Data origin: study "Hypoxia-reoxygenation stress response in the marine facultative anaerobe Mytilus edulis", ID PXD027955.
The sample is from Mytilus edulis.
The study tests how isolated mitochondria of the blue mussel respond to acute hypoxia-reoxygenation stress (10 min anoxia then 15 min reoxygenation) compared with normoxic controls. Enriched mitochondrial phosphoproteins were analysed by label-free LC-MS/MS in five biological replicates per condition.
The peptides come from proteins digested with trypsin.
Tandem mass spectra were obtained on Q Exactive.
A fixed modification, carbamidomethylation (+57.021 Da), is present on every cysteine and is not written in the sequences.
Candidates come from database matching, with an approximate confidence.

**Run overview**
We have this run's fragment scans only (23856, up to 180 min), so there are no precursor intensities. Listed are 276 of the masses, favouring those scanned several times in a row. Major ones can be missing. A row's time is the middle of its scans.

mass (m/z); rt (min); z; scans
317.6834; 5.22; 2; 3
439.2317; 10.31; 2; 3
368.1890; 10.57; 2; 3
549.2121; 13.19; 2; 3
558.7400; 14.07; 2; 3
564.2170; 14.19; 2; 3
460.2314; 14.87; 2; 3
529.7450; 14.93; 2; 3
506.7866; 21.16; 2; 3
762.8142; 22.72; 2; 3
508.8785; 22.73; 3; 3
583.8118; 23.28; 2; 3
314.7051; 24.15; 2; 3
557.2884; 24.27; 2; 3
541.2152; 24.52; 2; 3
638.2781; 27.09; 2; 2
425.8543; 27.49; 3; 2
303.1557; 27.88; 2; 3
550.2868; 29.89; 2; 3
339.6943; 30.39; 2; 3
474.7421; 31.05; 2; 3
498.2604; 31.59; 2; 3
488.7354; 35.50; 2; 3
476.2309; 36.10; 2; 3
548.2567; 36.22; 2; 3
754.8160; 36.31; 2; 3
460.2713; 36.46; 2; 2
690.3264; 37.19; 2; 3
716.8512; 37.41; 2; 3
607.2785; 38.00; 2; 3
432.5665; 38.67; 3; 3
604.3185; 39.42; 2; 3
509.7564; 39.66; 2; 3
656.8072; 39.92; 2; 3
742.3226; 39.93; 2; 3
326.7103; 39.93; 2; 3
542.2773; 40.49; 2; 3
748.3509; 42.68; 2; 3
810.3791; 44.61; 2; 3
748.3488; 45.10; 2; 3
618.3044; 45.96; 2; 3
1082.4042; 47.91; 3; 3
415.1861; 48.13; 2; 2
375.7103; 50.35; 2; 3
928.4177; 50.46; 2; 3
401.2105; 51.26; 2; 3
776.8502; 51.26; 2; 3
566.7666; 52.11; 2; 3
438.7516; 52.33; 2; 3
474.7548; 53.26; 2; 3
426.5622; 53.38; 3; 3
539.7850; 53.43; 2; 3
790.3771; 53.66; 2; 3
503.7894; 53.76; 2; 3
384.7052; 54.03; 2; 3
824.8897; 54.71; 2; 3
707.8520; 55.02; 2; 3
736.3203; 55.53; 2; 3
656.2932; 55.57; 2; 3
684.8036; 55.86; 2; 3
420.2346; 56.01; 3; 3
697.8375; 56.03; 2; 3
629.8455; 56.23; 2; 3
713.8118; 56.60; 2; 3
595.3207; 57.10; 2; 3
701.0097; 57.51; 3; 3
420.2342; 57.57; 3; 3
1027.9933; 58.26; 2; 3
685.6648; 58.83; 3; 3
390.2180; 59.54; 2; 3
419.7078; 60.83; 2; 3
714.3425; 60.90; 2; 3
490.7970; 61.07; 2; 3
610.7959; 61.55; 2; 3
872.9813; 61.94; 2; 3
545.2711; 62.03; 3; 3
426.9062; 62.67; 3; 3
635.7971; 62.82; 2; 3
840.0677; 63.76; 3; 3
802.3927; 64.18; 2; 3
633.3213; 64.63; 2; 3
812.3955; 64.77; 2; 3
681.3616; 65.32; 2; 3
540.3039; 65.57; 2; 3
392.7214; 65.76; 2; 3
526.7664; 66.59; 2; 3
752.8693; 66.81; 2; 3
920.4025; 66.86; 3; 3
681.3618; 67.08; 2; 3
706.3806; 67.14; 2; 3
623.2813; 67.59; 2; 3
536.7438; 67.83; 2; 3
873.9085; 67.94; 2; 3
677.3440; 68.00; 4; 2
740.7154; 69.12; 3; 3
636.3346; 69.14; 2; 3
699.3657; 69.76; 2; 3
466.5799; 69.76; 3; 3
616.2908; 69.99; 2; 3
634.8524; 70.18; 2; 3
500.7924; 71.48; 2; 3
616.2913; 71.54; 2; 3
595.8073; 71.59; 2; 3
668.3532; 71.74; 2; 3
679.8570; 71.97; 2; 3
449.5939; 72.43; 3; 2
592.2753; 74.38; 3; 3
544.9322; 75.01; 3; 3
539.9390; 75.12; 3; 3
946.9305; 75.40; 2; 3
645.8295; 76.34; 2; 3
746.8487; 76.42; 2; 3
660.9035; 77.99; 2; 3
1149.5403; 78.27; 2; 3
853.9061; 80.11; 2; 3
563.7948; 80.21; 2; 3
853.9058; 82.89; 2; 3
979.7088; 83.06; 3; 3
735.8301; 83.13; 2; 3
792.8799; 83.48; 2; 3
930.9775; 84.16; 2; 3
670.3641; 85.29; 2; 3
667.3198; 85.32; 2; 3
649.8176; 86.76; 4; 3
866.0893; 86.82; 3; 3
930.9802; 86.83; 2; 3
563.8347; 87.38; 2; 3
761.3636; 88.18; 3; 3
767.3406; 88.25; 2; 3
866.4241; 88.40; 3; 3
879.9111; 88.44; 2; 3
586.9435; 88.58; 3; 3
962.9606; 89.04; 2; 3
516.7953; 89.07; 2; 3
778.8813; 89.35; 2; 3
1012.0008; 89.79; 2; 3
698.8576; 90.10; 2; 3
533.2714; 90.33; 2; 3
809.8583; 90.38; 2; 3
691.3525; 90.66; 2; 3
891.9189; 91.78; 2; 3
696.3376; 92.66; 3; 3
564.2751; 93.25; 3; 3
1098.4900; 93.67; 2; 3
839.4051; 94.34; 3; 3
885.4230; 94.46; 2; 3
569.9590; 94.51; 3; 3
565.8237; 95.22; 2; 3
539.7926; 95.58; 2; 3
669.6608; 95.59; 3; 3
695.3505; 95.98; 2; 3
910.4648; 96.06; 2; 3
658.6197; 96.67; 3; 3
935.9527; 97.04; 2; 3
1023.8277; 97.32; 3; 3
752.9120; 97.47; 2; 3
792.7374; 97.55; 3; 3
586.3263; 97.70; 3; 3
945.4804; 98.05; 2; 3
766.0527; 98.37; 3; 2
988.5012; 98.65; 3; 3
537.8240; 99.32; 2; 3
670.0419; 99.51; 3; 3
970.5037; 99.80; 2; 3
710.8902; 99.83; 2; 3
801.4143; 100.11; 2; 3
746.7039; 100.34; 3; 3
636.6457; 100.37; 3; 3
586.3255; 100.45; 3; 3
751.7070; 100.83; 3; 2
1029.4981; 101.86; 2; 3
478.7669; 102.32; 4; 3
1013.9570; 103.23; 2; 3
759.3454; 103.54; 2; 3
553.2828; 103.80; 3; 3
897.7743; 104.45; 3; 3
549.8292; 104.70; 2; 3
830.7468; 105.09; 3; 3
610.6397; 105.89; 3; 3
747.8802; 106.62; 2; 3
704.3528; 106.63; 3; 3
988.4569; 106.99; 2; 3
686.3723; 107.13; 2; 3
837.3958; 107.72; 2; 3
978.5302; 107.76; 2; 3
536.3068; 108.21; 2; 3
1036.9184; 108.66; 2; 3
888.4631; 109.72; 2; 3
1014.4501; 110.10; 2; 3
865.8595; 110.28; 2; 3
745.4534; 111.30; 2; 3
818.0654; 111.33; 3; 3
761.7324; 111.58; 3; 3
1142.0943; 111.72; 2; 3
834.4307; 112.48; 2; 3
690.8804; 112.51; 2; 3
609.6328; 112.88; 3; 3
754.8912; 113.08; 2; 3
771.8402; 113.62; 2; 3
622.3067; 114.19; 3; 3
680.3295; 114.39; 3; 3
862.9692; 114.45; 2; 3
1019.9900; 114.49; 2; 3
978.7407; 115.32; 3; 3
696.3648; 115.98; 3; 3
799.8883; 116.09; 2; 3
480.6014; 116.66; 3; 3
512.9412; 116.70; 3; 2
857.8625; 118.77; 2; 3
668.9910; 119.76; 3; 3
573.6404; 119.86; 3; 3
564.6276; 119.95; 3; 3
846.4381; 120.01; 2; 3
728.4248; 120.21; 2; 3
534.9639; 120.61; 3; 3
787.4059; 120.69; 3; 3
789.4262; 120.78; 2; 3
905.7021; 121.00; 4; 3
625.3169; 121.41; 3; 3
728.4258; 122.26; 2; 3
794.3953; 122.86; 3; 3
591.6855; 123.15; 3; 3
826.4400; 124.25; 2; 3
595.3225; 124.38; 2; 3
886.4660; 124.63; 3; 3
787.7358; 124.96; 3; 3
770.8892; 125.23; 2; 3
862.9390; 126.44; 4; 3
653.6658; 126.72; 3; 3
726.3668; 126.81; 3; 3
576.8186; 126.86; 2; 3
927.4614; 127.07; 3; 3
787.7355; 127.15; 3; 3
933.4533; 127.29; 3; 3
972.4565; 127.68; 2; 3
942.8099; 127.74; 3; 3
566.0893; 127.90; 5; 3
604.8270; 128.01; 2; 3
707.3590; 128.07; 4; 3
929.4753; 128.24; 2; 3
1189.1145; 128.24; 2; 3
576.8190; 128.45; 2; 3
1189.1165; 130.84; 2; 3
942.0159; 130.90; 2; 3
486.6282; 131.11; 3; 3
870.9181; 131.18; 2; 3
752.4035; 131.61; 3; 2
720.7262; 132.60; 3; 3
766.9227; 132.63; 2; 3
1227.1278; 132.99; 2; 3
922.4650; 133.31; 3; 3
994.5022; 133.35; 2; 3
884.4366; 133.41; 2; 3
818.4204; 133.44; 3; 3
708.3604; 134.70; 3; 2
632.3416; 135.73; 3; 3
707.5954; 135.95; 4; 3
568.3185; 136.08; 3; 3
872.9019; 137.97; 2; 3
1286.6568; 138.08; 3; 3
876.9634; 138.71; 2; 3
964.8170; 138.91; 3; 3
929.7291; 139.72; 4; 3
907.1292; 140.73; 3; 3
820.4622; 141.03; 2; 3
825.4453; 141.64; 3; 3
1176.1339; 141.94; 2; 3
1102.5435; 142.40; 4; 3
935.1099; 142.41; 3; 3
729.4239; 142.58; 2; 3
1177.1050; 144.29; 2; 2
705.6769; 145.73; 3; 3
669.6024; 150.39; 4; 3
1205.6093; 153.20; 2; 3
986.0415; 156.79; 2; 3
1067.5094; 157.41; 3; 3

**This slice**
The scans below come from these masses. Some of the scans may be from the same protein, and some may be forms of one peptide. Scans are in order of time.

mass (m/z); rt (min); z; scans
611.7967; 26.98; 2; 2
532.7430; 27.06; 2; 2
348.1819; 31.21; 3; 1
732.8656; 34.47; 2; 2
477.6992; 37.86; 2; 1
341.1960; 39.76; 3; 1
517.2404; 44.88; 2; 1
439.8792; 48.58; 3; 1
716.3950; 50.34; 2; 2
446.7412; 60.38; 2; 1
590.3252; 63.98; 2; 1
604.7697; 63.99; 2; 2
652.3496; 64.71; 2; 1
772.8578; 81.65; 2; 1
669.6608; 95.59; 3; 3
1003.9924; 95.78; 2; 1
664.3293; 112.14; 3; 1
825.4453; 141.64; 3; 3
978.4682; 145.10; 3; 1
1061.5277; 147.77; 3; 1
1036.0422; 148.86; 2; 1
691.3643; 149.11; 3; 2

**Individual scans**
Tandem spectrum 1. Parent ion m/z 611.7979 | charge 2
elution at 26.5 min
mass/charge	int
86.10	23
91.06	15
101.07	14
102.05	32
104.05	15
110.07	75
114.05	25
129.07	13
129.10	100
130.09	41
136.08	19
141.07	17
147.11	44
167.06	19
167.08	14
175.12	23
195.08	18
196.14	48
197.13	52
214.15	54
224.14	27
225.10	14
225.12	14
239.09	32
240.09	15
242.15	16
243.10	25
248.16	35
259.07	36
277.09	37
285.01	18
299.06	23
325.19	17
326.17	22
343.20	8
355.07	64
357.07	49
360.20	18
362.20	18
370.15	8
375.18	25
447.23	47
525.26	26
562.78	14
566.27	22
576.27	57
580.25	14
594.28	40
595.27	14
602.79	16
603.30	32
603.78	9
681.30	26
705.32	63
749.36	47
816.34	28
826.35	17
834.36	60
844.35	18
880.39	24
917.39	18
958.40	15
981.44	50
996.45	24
Possible sequences: {"QLTMHSYNTK": "very strong"}
From: Guanylate cyclase (MEDL_20073, A0A8S3RGD5)
Interpreted peaks: imm L/I at 86.10; a1 at 101.07; imm M at 104.05; imm H at 110.07; y1-H2O at 129.10; y1-NH3 at 130.09; imm Y at 136.08; y1 at 147.11; a2 at 214.15; b2-H2O at 224.14; internal HS at 225.10; b2-NH3 at 225.12; b2 at 242.15; y2 at 248.16; b3-H2O at 325.19; b3-NH3 at 326.17; b3 at 343.20; y3 at 362.20; internal TMH at 370.15; y6++ at 375.18; y4 at 525.26; y5-NH3 at 595.27; prec-H2O++ at 602.79; b6-NH3 at 681.30; y6 at 749.36; y7 at 880.39; b8-NH3 at 958.40; y8 at 981.44

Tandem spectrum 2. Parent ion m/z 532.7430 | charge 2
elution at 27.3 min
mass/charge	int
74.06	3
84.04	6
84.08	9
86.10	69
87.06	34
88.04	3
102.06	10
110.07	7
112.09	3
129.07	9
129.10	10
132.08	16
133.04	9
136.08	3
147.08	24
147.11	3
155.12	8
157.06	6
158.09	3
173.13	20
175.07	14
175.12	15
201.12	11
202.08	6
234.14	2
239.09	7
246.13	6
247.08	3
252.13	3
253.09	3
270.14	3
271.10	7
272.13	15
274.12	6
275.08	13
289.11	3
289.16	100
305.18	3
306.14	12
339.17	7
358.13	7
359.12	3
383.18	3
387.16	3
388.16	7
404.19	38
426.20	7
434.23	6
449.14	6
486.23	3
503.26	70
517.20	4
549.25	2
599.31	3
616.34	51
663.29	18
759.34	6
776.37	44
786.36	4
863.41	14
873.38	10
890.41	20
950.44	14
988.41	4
Possible sequences: {"SSNCLVDNR": "very strong"}
From: Guanylate cyclase (MEDL_20073, A0A8S3RGD5)
Interpreted peaks: imm L/I at 86.10; imm N at 87.06; imm D at 88.04; imm R-NH3 at 112.09; imm C(cam) at 133.04; a2 at 147.08; b2-H2O at 157.06; y1-NH3 at 158.09; b2 at 175.07; y1 at 175.12; internal SN at 202.08; internal CL-CO at 246.13; internal NC-CO at 247.08; y4++ at 252.13; b3-H2O at 271.10; y2-NH3 at 272.13; internal CL at 274.12; internal NC at 275.08; b3 at 289.11; y2 at 289.16; y3-NH3 at 387.16; internal NCL at 388.16; y3 at 404.19; b4 at 449.14; y4-NH3 at 486.23; y4 at 503.26; y5-NH3 at 599.31; y5 at 616.34; y6-NH3 at 759.34; y6 at 776.37; y7-NH3 at 873.38; y7 at 890.41

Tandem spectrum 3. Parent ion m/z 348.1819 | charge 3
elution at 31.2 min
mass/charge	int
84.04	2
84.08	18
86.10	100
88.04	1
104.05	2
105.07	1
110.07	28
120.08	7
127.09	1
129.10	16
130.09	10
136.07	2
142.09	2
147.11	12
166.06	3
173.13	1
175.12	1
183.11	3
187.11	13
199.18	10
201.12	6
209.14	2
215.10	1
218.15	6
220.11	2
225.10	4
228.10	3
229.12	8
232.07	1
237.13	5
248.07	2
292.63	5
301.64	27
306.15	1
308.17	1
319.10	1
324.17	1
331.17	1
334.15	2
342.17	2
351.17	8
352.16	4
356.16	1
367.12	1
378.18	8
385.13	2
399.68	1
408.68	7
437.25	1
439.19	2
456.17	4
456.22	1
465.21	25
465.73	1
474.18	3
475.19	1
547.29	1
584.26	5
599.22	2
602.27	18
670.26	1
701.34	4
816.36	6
Possible sequences: {"LLDVHSCAK": "very strong"}
From: Guanylate cyclase (MEDL_20073, A0A8S3RGD5)
Interpreted peaks: imm K-NH3 at 84.08; imm L/I at 86.10; imm D at 88.04; imm H at 110.07; y1-H2O at 129.10; y1-NH3 at 130.09; y1 at 147.11; internal DV-CO at 187.11; a2 at 199.18; y2-NH3 at 201.12; internal VH-CO at 209.14; internal DV at 215.10; y2 at 218.15; internal HS at 225.10; internal LD at 229.12; internal CA at 232.07; internal VH at 237.13; internal SC at 248.07; y5-H2O++ at 292.63; y5++ at 301.64; internal VHS-H2O at 306.15; internal SCA at 319.10; internal VHS at 324.17; y6-H2O++ at 342.17; y6++ at 351.17; internal DVH at 352.16; internal HSC-H2O at 367.12; y3 at 378.18; internal HSC at 385.13; y7-H2O++ at 399.68; y7++ at 408.68; internal DVHS at 439.19; internal HSCA at 456.17; y8-H2O++ at 456.22; y4 at 465.21; y5-H2O at 584.26; y5 at 602.27; y6 at 701.34; y7 at 816.36

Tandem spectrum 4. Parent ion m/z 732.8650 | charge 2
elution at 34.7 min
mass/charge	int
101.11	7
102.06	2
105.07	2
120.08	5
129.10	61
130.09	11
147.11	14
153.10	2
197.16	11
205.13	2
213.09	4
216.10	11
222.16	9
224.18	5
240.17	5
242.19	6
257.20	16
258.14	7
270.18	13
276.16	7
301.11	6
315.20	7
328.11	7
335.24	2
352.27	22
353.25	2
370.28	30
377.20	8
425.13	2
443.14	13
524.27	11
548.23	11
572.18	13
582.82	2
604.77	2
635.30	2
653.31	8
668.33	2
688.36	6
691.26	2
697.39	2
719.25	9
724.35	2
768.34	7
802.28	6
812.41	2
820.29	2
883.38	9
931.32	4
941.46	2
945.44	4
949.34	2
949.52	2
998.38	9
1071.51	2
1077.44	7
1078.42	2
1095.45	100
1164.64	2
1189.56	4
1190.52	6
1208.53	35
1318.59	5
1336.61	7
Possible sequences: {"KKLPDDDEFTEK": "very strong"}
From: Guanylate cyclase (MEDL_20073, A0A8S3RGD5)
Interpreted peaks: a1 at 101.11; imm E at 102.06; imm F at 120.08; y1-H2O at 129.10; y1-NH3 at 130.09; y1 at 147.11; internal PD at 213.09; b2-NH3 at 240.17; internal KL at 242.19; b2 at 257.20; y2-H2O at 258.14; y2 at 276.16; internal PDD at 328.11; b3-H2O at 352.27; b3-NH3 at 353.25; b3 at 370.28; y3 at 377.20; internal PDDD at 443.14; y4 at 524.27; y9++ at 548.23; internal PDDDE at 572.18; y10++ at 604.77; y5-H2O at 635.30; y5 at 653.31; b6 at 697.39; internal PDDDEF at 719.25; prec-NH3++ at 724.35; y6 at 768.34; b7 at 812.41; y7 at 883.38; b8 at 941.46; y8 at 998.38; y9-H2O at 1077.44; y9-NH3 at 1078.42; y9 at 1095.45; b10 at 1189.56; y10-H2O at 1190.52; y10 at 1208.53; y11 at 1336.61

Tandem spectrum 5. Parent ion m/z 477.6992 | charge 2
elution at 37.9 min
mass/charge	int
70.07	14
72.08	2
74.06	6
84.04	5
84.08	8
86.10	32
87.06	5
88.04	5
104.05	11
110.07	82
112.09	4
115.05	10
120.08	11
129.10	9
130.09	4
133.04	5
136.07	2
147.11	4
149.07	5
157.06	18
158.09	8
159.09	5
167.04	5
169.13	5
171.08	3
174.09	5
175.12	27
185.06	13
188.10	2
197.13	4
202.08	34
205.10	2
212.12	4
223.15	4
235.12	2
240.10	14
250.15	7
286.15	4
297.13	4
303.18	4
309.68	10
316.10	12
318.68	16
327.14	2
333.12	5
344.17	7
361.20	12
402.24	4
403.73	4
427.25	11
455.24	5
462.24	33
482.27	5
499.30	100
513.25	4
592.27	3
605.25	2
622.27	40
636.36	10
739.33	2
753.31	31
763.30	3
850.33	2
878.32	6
Possible sequences: {"SNMCTWR": "very strong"}
From: Guanylate cyclase (MEDL_20073, A0A8S3RGD5)
Interpreted peaks: imm T at 74.06; imm N at 87.06; imm M at 104.05; imm R-NH3 at 112.09; imm C(cam) at 133.04; y1-NH3 at 158.09; imm W at 159.09; a2 at 174.09; y1 at 175.12; b2-NH3 at 185.06; b2 at 202.08; b3-NH3 at 316.10; b3 at 333.12; y2-NH3 at 344.17; y2 at 361.20; y3 at 462.24; y4-NH3 at 605.25; y4 at 622.27; y5 at 753.31; y6-NH3 at 850.33

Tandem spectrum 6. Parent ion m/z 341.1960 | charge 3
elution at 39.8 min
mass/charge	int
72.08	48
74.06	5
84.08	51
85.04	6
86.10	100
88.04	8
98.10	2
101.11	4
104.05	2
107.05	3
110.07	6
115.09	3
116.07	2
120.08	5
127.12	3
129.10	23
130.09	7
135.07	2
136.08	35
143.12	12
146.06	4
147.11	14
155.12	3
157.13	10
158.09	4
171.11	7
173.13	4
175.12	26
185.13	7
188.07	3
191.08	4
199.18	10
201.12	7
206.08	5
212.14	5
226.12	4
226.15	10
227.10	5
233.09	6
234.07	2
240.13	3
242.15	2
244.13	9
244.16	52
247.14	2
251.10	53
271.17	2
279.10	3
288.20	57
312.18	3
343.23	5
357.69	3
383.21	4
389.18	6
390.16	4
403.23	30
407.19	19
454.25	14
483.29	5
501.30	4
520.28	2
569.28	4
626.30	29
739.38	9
Possible sequences: {"KDYLGTVPK isolated at M+1": "very strong"}
From: Guanylate cyclase (MEDL_20073, A0A8S3RGD5)
Interpreted peaks: imm V at 72.08; y1++ at 74.06; imm K-NH3 at 84.08; imm L/I at 86.10; imm D at 88.04; a1 at 101.11; y1-H2O at 129.10; y1-NH3 at 130.09; imm Y at 136.08; internal LG-CO at 143.12; y1 at 147.11; internal LG at 171.11; internal TV-CO at 173.13; internal TV at 201.12; b2-H2O at 226.12; y2-H2O at 226.15; b2-NH3 at 227.10; y5-H2O++ at 242.15; b2 at 244.13; y2 at 244.16; internal DY-CO at 251.10; internal DY at 279.10; y3 at 343.23; b3-H2O at 389.18; b3-NH3 at 390.16; b3 at 407.19; y5-H2O at 483.29; y5 at 501.30; b4 at 520.28

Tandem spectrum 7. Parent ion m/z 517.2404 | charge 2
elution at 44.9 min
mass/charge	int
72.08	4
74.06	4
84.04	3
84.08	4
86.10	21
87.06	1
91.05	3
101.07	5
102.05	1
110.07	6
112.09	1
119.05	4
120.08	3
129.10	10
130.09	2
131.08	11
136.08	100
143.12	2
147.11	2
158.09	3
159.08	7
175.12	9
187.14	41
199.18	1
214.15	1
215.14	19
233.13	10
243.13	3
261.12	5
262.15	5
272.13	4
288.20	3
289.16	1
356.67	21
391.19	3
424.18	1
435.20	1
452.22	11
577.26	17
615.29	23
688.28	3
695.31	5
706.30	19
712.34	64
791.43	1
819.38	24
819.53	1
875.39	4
Possible sequences: {"SAYPYYNR": "very strong"}
From: Guanylate cyclase (MEDL_20073, A0A8S3RGD5)
Interpreted peaks: imm N at 87.06; imm R-NH3 at 112.09; a2 at 131.08; imm Y at 136.08; y1-NH3 at 158.09; b2 at 159.08; y1 at 175.12; internal YP-CO at 233.13; internal YP at 261.12; y2-NH3 at 272.13; y2 at 289.16; y5++ at 356.67; internal YPY at 424.18; y3-NH3 at 435.20; y3 at 452.22; y4 at 615.29; y5-NH3 at 695.31; y5 at 712.34; y6 at 875.39
Likely also present: TLLEGEESR (2+, m/z 517.26): b2 at 215.14; y2 at 262.15; y3 at 391.19; y5 at 577.26; y6 at 706.30; y7 at 819.38

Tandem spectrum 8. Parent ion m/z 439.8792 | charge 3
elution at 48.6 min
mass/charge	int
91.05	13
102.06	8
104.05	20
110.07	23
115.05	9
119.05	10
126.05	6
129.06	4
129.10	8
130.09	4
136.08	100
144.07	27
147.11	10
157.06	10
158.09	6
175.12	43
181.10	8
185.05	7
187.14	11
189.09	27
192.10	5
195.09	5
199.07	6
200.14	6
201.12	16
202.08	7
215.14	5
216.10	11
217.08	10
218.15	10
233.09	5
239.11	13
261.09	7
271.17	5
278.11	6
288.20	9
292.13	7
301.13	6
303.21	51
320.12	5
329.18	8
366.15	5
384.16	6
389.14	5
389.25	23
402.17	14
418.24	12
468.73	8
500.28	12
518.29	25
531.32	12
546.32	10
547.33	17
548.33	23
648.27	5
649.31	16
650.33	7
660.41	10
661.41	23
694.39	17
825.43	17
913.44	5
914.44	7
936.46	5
Possible sequences: {"SNYQMYIDKR": "very strong"}
From: Guanylate cyclase (MEDL_20073, A0A8S3RGD5)
Interpreted peaks: imm M at 104.05; imm Y at 136.08; y1-NH3 at 158.09; y1 at 175.12; b2-NH3 at 185.05; b2 at 202.08; y2 at 303.21; y3 at 418.24; y7-NH3++ at 468.73; y4 at 531.32; y5 at 694.39; y6 at 825.43; y7-NH3 at 936.46
Likely also present: YTHYTMETLR (3+, m/z 438.88): y2 at 288.20; y3 at 389.25; b3 at 402.17; y4 at 518.29; y7 at 913.44

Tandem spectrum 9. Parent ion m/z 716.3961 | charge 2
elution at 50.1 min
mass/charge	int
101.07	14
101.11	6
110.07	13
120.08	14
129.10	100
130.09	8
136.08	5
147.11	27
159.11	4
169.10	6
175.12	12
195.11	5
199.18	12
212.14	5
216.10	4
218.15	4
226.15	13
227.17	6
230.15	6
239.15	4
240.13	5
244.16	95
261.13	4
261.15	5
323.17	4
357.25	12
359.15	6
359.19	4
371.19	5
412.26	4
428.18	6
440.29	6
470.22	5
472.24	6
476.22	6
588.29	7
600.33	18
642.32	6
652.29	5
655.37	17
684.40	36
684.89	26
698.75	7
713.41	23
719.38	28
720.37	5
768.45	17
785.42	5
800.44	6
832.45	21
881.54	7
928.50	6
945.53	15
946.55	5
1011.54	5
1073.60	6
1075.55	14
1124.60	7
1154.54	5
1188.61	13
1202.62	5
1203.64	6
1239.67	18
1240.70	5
Possible sequences: {"KTEQLISQM[Oxidation]LPK": "very strong"}
From: Guanylate cyclase (MEDL_20073, A0A8S3RGD5)
Interpreted peaks: imm Q at 101.07; a1 at 101.11; y1-H2O at 129.10; y1-NH3 at 130.09; y1 at 147.11; internal LI-CO at 199.18; b2-H2O at 212.14; internal SQ at 216.10; y2-H2O at 226.15; internal LI at 227.17; b2 at 230.15; y2 at 244.16; internal M[Oxidation]L at 261.13; y3 at 357.25; internal TEQ at 359.15; b3 at 359.19; internal EQL at 371.19; y4-CH4SO at 440.29; b4-NH3 at 470.22; internal TEQL at 472.24; internal ISQM[Oxidation] at 476.22; b5 at 600.33; y6-CH4SO at 655.37; prec-CH4SO++ at 684.40; b6 at 713.41; y6 at 719.38; y7-CH4SO at 768.45; b7 at 800.44; y7 at 832.45; y8-CH4SO at 881.54; b8 at 928.50; y8 at 945.53; b9-CH4SO at 1011.54; y9 at 1073.60; b9 at 1075.55; b10 at 1188.61; y10 at 1202.62

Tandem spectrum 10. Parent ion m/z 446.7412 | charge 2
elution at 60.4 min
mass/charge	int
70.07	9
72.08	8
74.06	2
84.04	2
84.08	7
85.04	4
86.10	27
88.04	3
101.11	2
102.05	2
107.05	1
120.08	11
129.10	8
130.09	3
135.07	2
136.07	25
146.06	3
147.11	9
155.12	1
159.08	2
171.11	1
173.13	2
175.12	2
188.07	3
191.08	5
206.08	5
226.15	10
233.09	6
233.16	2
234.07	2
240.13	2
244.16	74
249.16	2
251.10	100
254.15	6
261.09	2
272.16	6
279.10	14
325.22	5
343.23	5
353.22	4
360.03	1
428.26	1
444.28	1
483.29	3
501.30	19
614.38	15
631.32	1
Possible sequences: {"DYLGTVPK": "very strong"}
From: Guanylate cyclase (MEDL_20073, A0A8S3RGD5)
Interpreted peaks: imm P at 70.07; imm V at 72.08; imm T at 74.06; imm K-NH3 at 84.08; imm L/I at 86.10; a1 at 88.04; imm K at 101.11; y1-H2O at 129.10; y1-NH3 at 130.09; imm Y at 136.07; y1 at 147.11; internal GT at 159.08; internal LG at 171.11; y2-H2O at 226.15; y2 at 244.16; a2 at 251.10; internal LGT-H2O at 254.15; b2-H2O at 261.09; internal LGT at 272.16; b2 at 279.10; y3-H2O at 325.22; y3 at 343.23; y4 at 444.28; y5-H2O at 483.29; y5 at 501.30; y6 at 614.38

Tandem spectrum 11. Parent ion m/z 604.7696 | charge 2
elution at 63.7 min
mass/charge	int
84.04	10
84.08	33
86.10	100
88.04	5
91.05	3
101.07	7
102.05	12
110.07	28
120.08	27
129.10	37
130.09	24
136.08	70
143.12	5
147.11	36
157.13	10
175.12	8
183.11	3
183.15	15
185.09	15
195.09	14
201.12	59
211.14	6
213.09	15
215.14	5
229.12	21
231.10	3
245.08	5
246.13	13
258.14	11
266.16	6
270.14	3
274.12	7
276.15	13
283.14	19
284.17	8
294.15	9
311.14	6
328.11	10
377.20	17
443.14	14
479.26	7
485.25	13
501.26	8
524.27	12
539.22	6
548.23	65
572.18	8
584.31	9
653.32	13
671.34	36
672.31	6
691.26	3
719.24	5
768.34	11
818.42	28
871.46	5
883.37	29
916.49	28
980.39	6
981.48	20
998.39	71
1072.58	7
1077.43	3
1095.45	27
Against scan 4, this peptide measures about 256.19 Da lighter. The peaks in common include that scan's y3, y4, y5, y6, y7, y8, y9 and y9++.
Possible sequences: {"LPDDDEFTEK": "very strong"}
From: Guanylate cyclase (MEDL_20073, A0A8S3RGD5)
Interpreted peaks: imm E-H2O at 84.04; imm K-NH3 at 84.08; imm L/I at 86.10; imm D at 88.04; imm E at 102.05; imm F at 120.08; y1-H2O at 129.10; y1-NH3 at 130.09; y1 at 147.11; a2 at 183.15; internal PD-CO at 185.09; b2 at 211.14; internal PD at 213.09; internal TE at 231.10; internal DE at 245.08; y2-H2O at 258.14; internal PDD at 328.11; y3 at 377.20; internal PDDD at 443.14; y4 at 524.27; y9-H2O++ at 539.22; y9++ at 548.23; internal PDDDE at 572.18; y5 at 653.32; y6 at 768.34; y7 at 883.37; y8-H2O at 980.39; y8 at 998.39; y9-H2O at 1077.43; y9 at 1095.45

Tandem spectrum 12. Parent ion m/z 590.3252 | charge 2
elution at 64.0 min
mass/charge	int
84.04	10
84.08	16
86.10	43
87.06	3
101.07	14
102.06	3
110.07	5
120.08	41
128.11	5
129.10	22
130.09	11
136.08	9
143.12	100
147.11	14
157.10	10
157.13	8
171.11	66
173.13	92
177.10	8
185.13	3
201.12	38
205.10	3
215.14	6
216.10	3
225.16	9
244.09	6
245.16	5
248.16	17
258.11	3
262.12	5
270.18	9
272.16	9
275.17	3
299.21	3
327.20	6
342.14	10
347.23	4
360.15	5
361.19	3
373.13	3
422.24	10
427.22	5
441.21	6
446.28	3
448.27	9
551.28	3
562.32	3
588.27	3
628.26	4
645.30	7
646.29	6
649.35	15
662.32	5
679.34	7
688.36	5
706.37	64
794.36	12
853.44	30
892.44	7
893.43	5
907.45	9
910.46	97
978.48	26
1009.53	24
Possible sequences: {"GIVGFGSNTVTK": "strong"}
From: Guanylate cyclase (MEDL_20073, A0A8S3RGD5)
Interpreted peaks: imm K-NH3 at 84.08; imm L/I at 86.10; imm N at 87.06; imm F at 120.08; y1-H2O at 129.10; y1-NH3 at 130.09; a2 at 143.12; y1 at 147.11; internal VG at 157.10; b2 at 171.11; internal TV-CO at 173.13; internal GF-CO at 177.10; internal TV at 201.12; internal GF at 205.10; internal NT at 216.10; y2 at 248.16; internal GFG at 262.12; b3 at 270.18; a4 at 299.21; b4 at 327.20; y3 at 347.23; internal GSNT at 360.15; internal VGFG at 361.19; y8++ at 427.22; y4 at 448.27; y5 at 562.32; y6 at 649.35; y7-H2O at 688.36; y7 at 706.37; y8 at 853.44; y9-H2O at 892.44; y9-NH3 at 893.43; y9 at 910.46; y10 at 1009.53

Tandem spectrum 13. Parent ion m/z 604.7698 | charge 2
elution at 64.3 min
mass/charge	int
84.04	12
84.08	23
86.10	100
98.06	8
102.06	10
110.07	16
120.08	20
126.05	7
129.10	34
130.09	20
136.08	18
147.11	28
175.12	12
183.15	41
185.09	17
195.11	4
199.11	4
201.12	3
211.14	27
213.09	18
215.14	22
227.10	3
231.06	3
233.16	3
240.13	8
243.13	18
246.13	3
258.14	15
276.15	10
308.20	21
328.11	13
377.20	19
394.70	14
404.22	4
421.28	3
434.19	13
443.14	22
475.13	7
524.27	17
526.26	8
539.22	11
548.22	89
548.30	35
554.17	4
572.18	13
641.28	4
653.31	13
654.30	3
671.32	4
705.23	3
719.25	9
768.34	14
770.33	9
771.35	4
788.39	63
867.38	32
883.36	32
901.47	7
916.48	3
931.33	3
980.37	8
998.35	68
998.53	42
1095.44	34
The same precursor as scan 11. Recurring here: scan 11's y1, y3, y4, y5, y6, y7, y9 and y9++.
Possible sequences: {"LPDDDEFTEK": "very strong"}
From: Guanylate cyclase (MEDL_20073, A0A8S3RGD5)
Interpreted peaks: imm E-H2O at 84.04; imm K-NH3 at 84.08; imm L/I at 86.10; imm E at 102.06; imm F at 120.08; y1-H2O at 129.10; y1-NH3 at 130.09; y1 at 147.11; a2 at 183.15; internal PD-CO at 185.09; b2 at 211.14; internal PD at 213.09; internal DD at 231.06; y2-H2O at 258.14; y2 at 276.15; internal PDD at 328.11; y3 at 377.20; internal PDDD at 443.14; internal DDDE at 475.13; y4 at 524.27; y9-H2O++ at 539.22; y9++ at 548.22; internal PDDDE at 572.18; y5 at 653.31; internal PDDDEF at 719.25; y6 at 768.34; y7 at 883.36; y8-H2O at 980.37; y9 at 1095.44
Likely also present: LPPLPGTETQR (2+, m/z 604.83): y1 at 175.12; b3 at 308.20; y3 at 404.22; b4 at 421.28; y7 at 788.39; y8 at 901.47

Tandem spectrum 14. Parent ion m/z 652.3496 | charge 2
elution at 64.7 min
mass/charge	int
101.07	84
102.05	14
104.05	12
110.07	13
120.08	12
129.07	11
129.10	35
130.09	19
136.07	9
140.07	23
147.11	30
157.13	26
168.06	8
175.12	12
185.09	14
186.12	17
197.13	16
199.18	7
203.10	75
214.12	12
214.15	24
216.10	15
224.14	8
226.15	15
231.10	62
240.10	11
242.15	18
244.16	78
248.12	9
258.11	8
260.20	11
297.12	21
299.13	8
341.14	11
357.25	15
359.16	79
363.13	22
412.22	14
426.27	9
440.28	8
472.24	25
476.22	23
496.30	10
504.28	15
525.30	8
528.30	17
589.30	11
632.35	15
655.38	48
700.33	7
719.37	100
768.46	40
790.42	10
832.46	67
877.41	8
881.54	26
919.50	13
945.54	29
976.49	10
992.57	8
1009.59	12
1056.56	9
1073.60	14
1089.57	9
Against scan 9, this peptide measures about 128.09 Da lighter. The peaks in common include that scan's y1, y2, y3, y6, y7, y8 and y9. Moved by the same mass: scan 9's b3 to 231.10 (b2 here), b5 to 472.24 (b4 here).
Possible sequences: {"TEQLISQM[Oxidation]LPK": "very strong"}
From: Guanylate cyclase (MEDL_20073, A0A8S3RGD5)
Interpreted peaks: imm Q at 101.07; imm E at 102.05; imm M at 104.05; y1-H2O at 129.10; y1-NH3 at 130.09; y1 at 147.11; a2 at 203.10; internal QL-CO at 214.15; internal SQ at 216.10; y2-H2O at 226.15; b2 at 231.10; internal EQ-H2O at 240.10; internal QL at 242.15; y2 at 244.16; internal EQ at 258.11; b3-H2O at 341.14; y3 at 357.25; b3 at 359.16; internal SQM[Oxidation] at 363.13; y4-CH4SO at 440.28; b4 at 472.24; internal ISQM[Oxidation] at 476.22; y4 at 504.28; y9-H2O++ at 528.30; y5 at 632.35; y6-CH4SO at 655.38; y6 at 719.37; y7-CH4SO at 768.46; y7 at 832.46; y8-CH4SO at 881.54; y8 at 945.54; y9 at 1073.60

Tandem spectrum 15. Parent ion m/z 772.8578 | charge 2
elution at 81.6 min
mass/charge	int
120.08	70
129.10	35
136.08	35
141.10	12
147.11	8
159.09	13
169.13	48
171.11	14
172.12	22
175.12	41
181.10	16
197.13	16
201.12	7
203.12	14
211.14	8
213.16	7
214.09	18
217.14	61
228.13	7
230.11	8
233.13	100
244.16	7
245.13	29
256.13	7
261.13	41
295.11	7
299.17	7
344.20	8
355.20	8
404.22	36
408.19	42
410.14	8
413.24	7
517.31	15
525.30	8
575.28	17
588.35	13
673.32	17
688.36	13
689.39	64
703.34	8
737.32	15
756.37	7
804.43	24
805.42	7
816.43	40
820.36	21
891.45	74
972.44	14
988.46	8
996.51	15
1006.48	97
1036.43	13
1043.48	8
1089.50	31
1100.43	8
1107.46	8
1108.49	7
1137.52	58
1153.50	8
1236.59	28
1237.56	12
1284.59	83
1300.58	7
Possible sequences: {"M[Oxidation]IFMDSDTAITQR": "very strong"}
From: Guanylate cyclase (MEDL_20073, A0A8S3RGD5)
Interpreted peaks: imm F at 120.08; y1 at 175.12; b2-CH4SO at 197.13; internal TQ at 230.11; a2 at 233.13; b2 at 261.13; b3-CH4SO at 344.20; y3 at 404.22; b3 at 408.19; y4 at 517.31; y5 at 588.35; y6 at 689.39; y8 at 891.45; y9 at 1006.48; y10 at 1137.52; y11 at 1284.59

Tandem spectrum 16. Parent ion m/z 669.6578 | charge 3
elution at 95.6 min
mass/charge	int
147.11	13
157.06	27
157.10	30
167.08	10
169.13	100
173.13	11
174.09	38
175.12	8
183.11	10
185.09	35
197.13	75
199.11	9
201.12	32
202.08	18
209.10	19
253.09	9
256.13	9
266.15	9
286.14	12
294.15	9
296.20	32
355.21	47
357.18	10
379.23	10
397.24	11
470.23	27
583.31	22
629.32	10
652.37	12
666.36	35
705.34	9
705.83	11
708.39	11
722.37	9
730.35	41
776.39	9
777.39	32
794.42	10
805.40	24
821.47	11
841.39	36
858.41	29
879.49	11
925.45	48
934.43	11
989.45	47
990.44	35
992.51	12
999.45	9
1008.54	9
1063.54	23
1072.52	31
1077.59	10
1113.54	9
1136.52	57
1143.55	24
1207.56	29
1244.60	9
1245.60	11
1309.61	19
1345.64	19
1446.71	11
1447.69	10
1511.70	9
Possible sequences: {"NSPVVTTTAFMQM[Oxidation]LDHAK": "very strong"}
From: Guanylate cyclase (MEDL_20073, A0A8S3RGD5)
Interpreted peaks: y1 at 147.11; a2 at 174.09; y2-NH3 at 201.12; b2 at 202.08; internal PVV at 296.20; y3 at 355.21; internal PVVT at 397.24; y4 at 470.23; y5 at 583.31; y6-CH4SO at 666.36; y12++ at 705.34; y6 at 730.35; y14++ at 805.40; y7-NH3 at 841.39; y7 at 858.41; y8-CH4SO at 925.45; y8 at 989.45; y9-CH4SO at 1072.52; y9 at 1136.52; y10-CH4SO at 1143.55; y10 at 1207.56; y11-CH4SO at 1244.60; y11-CH4SO 13C at 1245.60; y13-CH4SO at 1446.71

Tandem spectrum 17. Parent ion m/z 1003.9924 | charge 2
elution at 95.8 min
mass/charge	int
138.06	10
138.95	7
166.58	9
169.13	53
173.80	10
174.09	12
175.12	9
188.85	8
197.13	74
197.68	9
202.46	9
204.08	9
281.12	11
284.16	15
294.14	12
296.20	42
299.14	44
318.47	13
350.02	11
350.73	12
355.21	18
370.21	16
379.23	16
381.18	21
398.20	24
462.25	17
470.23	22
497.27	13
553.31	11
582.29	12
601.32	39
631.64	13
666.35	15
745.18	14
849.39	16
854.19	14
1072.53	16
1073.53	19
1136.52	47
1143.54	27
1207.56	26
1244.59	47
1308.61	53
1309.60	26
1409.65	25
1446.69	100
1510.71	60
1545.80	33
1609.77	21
The same neutral mass as scan 16, at another charge and at about the same time. A modification may sit on another residue here, which would move the fragments between the two sites. The peaks in common include that scan's y3, y4, y9 and y10.
Possible sequences: {"NSPVVTTTAFM[Oxidation]QMLDHAK": "weak", "NSPVVTTTAFMQM[Oxidation]LDHAK": "weak"}
These differ only in where the modification sits.
From: Guanylate cyclase (MEDL_20073, A0A8S3RGD5)
Interpreted peaks, assuming the first: a2 at 174.09; b3-H2O at 281.12; internal SPV at 284.16; internal PVV at 296.20; b3 at 299.14; y3 at 355.21; a4 at 370.21; b4-NH3 at 381.18; b4 at 398.20; y4 at 470.23; b5 at 497.27; y9 at 1136.52; y10 at 1207.56; y11 at 1308.61; y12 at 1409.65; y13 at 1510.71; y14 at 1609.77

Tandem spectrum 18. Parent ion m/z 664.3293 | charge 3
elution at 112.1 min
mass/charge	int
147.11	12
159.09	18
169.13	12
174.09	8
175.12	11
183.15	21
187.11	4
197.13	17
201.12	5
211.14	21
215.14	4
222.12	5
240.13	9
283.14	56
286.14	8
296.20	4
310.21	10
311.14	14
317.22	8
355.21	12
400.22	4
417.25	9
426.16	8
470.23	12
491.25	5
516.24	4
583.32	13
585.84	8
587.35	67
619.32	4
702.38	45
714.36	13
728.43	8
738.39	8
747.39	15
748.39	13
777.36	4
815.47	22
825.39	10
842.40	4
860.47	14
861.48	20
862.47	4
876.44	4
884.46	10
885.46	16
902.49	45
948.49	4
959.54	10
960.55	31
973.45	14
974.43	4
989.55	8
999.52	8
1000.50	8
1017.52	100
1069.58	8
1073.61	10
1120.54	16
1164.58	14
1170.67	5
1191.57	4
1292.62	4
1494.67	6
Compared with scan 16, the neutral mass is about 15.99 Da lighter. The peaks in common include that scan's y1, y3, y4 and y5. Shifted by that mass: scan 16's y6 to 714.36, y7 to 842.40, y8 to 973.45, y9 to 1120.54, y10 to 1191.57.
Possible sequences: {"NSPVVTTTAFMQMLDHAK": "strong"}
From: Guanylate cyclase (MEDL_20073, A0A8S3RGD5)
Interpreted peaks: y1 at 147.11; a2 at 174.09; y2-NH3 at 201.12; y3 at 355.21; y4 at 470.23; y5 at 583.32; y6 at 714.36; y7-NH3 at 825.39; y7 at 842.40; y8 at 973.45; b10-H2O at 1000.50; y9 at 1120.54; y10 at 1191.57; y11 at 1292.62; y13 at 1494.67

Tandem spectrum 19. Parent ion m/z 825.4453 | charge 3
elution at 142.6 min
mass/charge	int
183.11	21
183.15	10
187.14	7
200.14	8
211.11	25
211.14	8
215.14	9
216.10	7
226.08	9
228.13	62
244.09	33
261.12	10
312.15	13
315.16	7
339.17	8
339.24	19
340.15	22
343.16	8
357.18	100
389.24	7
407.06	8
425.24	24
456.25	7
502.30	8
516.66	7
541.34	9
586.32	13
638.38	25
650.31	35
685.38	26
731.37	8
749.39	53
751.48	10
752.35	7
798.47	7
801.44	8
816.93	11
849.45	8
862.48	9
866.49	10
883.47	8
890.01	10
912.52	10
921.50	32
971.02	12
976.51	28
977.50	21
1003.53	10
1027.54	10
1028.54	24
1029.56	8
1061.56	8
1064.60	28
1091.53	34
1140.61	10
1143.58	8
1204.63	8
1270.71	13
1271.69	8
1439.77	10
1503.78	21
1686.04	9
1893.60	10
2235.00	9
Possible sequences: {"LNEIYPIKGELIDNLVNM[Oxidation]LEK": "very strong"}
From: Guanylate cyclase (MEDL_20073, A0A8S3RGD5)
Interpreted peaks: internal PI-CO at 183.15; a2 at 200.14; b2-NH3 at 211.11; internal PI at 211.14; internal NE-CO at 216.10; internal NE-H2O at 226.08; b2 at 228.13; internal NE at 244.09; internal YP at 261.12; internal KGE at 315.16; b3-H2O at 339.17; internal PIK at 339.24; b3-NH3 at 340.15; internal IDN at 343.16; b3 at 357.18; y3 at 389.24; internal LIDN at 456.25; internal YPIK at 502.30; y5-CH4SO at 586.32; internal PIKGEL at 638.38; y5 at 650.31; y6-H2O at 731.37; y6 at 749.39; y7-CH4SO at 798.47; y7 at 862.48; y16-H2O++ at 912.52; y16++ at 921.50; y8 at 976.51; y9-CH4SO at 1027.54; y9 at 1091.53; b10-NH3 at 1140.61; y10 at 1204.63; b11 at 1270.71; y13-CH4SO at 1439.77; y13 at 1503.78

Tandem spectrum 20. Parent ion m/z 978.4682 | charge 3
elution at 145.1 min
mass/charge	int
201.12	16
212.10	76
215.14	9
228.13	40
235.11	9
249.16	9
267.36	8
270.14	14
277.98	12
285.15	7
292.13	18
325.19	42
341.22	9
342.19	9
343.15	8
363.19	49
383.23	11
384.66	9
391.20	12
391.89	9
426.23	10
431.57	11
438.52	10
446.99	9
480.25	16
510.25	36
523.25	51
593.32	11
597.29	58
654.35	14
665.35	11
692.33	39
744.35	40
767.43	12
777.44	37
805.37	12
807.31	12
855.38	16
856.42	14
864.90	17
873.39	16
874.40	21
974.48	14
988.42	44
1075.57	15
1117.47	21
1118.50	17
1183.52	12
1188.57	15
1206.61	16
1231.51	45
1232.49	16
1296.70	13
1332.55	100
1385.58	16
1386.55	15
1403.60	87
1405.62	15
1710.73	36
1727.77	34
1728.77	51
Possible sequences: {"GVSSLLNLYQMPNIATNEDEFSFSEK": "strong"}
From: Guanylate cyclase (MEDL_20073, A0A8S3RGD5)
Interpreted peaks: internal SL at 201.12; internal PN at 212.10; internal LN at 228.13; internal FS at 235.11; internal YQ at 292.13; internal PNI at 325.19; internal LLN at 341.22; y3 at 363.19; internal NLY at 391.20; b5-H2O at 426.23; y4 at 510.25; y5 at 597.29; b7-NH3 at 654.35; y6 at 744.35; b8-NH3 at 767.43; y7-H2O at 855.38; y7 at 873.39; y8 at 988.42; b10 at 1075.57; y9 at 1117.47; b11 at 1206.61; y10 at 1231.51; y11 at 1332.55; y12-H2O at 1385.58; y12-NH3 at 1386.55; y12 at 1403.60; y15-NH3 at 1710.73; y15 at 1727.77; y15 13C at 1728.77

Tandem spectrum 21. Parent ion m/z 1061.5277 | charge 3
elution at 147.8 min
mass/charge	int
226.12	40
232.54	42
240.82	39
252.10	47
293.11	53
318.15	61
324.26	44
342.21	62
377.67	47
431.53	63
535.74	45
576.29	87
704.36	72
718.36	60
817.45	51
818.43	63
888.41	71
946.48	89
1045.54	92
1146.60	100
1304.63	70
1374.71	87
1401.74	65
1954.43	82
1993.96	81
Possible sequences: {"M[Oxidation]GITLWPSTGTVANTDFDITVEIQDSAGVK": "strong"}
From: Guanylate cyclase (MEDL_20073, A0A8S3RGD5)
Interpreted peaks: b3 at 318.15; y6 at 576.29; y7 at 704.36; b6 at 718.36; y8 at 817.45; y9 at 946.48; y10 at 1045.54; y11 at 1146.60; y13 at 1374.71

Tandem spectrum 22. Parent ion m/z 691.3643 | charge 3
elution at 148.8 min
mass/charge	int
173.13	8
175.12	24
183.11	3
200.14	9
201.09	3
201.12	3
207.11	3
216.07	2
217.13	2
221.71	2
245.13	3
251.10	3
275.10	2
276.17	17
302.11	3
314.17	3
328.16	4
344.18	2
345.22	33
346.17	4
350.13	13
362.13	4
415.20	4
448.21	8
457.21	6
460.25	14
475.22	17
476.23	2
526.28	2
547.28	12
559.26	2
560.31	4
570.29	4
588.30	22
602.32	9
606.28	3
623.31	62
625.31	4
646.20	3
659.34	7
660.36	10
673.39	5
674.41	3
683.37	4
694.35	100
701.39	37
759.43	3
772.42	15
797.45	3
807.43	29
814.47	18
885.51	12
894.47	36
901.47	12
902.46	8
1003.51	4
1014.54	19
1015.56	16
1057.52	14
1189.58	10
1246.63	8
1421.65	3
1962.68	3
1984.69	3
Possible sequences: {"NLDWLIKWDEVIVGDTR": "very strong"}
From: Guanylate cyclase (MEDL_20073, A0A8S3RGD5)
Interpreted peaks: y1 at 175.12; a2 at 200.14; y2 at 276.17; y4 at 448.21; y5 at 547.28; y11++ at 659.34; y6 at 660.36; y7 at 759.43; y13++ at 772.42; y9 at 1003.51; y10 at 1189.58
Likely also present: LPFTEILAEYSLAYDAVR (3+, m/z 691.03): y3 at 345.22; y4 at 460.25; b5 at 588.30; y5 at 623.31; y6 at 694.35; b6 at 701.39; y7 at 807.43; b7 at 814.47; b8 at 885.51; y8 at 894.47; y9 at 1057.52

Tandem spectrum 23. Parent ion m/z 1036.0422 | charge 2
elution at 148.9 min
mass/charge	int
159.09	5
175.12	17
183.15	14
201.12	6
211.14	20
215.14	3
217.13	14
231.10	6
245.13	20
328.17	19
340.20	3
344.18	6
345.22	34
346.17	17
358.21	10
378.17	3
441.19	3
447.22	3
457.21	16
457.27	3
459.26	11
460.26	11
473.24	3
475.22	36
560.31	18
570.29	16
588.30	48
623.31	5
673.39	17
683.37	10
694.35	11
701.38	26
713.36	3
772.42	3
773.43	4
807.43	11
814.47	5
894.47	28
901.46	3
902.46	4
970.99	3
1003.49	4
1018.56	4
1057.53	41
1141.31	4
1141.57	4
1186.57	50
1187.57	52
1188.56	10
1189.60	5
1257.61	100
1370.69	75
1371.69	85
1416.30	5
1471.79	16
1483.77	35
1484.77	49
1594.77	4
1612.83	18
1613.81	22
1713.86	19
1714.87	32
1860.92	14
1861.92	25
Possible sequences: {"LPFTEILAEYSLAYDAVR": "very strong"}
From: Guanylate cyclase (MEDL_20073, A0A8S3RGD5)
Interpreted peaks: y1 at 175.12; a2 at 183.15; internal SL at 201.12; b2 at 211.14; internal PF-CO at 217.13; internal TE at 231.10; internal PF at 245.13; internal PFT-H2O at 328.17; b3-H2O at 340.20; internal TEI at 344.18; y3 at 345.22; internal PFT at 346.17; b3 at 358.21; internal FTE at 378.17; internal TEIL at 457.27; b4 at 459.26; y4 at 460.26; internal PFTE at 475.22; a5 at 560.31; b5-H2O at 570.29; b5 at 588.30; y5 at 623.31; a6 at 673.39; b6-H2O at 683.37; y6 at 694.35; b6 at 701.38; y7 at 807.43; b7 at 814.47; y8 at 894.47; y17-NH3++ at 970.99; y9 at 1057.53; y10 at 1186.57; y10 13C at 1187.57; y11 at 1257.61; y12 at 1370.69; y12 13C at 1371.69; y13 at 1483.77; y13 13C at 1484.77; y14 at 1612.83; y15 at 1713.86; y15 13C at 1714.87; y16 at 1860.92; y16 13C at 1861.92

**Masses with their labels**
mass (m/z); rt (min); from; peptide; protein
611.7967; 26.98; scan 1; QLTMHSYNTK; Guanylate cyclase (A0A8S3RGD5)
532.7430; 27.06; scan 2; SSNCLVDNR; Guanylate cyclase (A0A8S3RGD5)
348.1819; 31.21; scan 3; LLDVHSCAK; Guanylate cyclase (A0A8S3RGD5)
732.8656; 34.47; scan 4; KKLPDDDEFTEK; Guanylate cyclase (A0A8S3RGD5)
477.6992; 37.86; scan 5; SNMCTWR; Guanylate cyclase (A0A8S3RGD5)
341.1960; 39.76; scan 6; KDYLGTVPK isolated at M+1; Guanylate cyclase (A0A8S3RGD5)
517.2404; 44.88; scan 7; SAYPYYNR; Guanylate cyclase (A0A8S3RGD5)
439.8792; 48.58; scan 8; SNYQMYIDKR; Guanylate cyclase (A0A8S3RGD5)
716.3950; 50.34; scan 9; KTEQLISQM[Oxidation]LPK; Guanylate cyclase (A0A8S3RGD5)
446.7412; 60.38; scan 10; DYLGTVPK; Guanylate cyclase (A0A8S3RGD5)
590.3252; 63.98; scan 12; GIVGFGSNTVTK; Guanylate cyclase (A0A8S3RGD5)
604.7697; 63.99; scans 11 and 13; LPDDDEFTEK; Guanylate cyclase (A0A8S3RGD5)
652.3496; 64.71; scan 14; TEQLISQM[Oxidation]LPK; Guanylate cyclase (A0A8S3RGD5)
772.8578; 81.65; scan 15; M[Oxidation]IFMDSDTAITQR; Guanylate cyclase (A0A8S3RGD5)
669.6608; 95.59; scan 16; NSPVVTTTAFMQM[Oxidation]LDHAK; Guanylate cyclase (A0A8S3RGD5)
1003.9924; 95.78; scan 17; NSPVVTTTAFM[Oxidation]QMLDHAK (site uncertain); Guanylate cyclase (A0A8S3RGD5)
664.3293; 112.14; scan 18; NSPVVTTTAFMQMLDHAK; Guanylate cyclase (A0A8S3RGD5)
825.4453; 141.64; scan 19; LNEIYPIKGELIDNLVNM[Oxidation]LEK; Guanylate cyclase (A0A8S3RGD5)
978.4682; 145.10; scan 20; GVSSLLNLYQMPNIATNEDEFSFSEK; Guanylate cyclase (A0A8S3RGD5)
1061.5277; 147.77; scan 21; M[Oxidation]GITLWPSTGTVANTDFDITVEIQDSAGVK; Guanylate cyclase (A0A8S3RGD5)
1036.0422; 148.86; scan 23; LPFTEILAEYSLAYDAVR; Guanylate cyclase (A0A8S3RGD5)
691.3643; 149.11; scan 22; NLDWLIKWDEVIVGDTR; Guanylate cyclase (A0A8S3RGD5)

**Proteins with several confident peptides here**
- Scans 1, 2, 3, 4, 5, 6, 7, 8, 9, 10, 11, 12, 13, 14, 15, 16, 17, 18, 19, 20, 21, 22 and 23: 20 peptides of Guanylate cyclase (MEDL_20073, A0A8S3RGD5). These scans cover residues 202-231, 282-291, 304-312, 460-487, 496-541, 714-740, 820-832, 1045-1061, 1079-1085, 1189-1197, 1217-1228, 1362-1382 and 1404-1415 of its 1636 residues.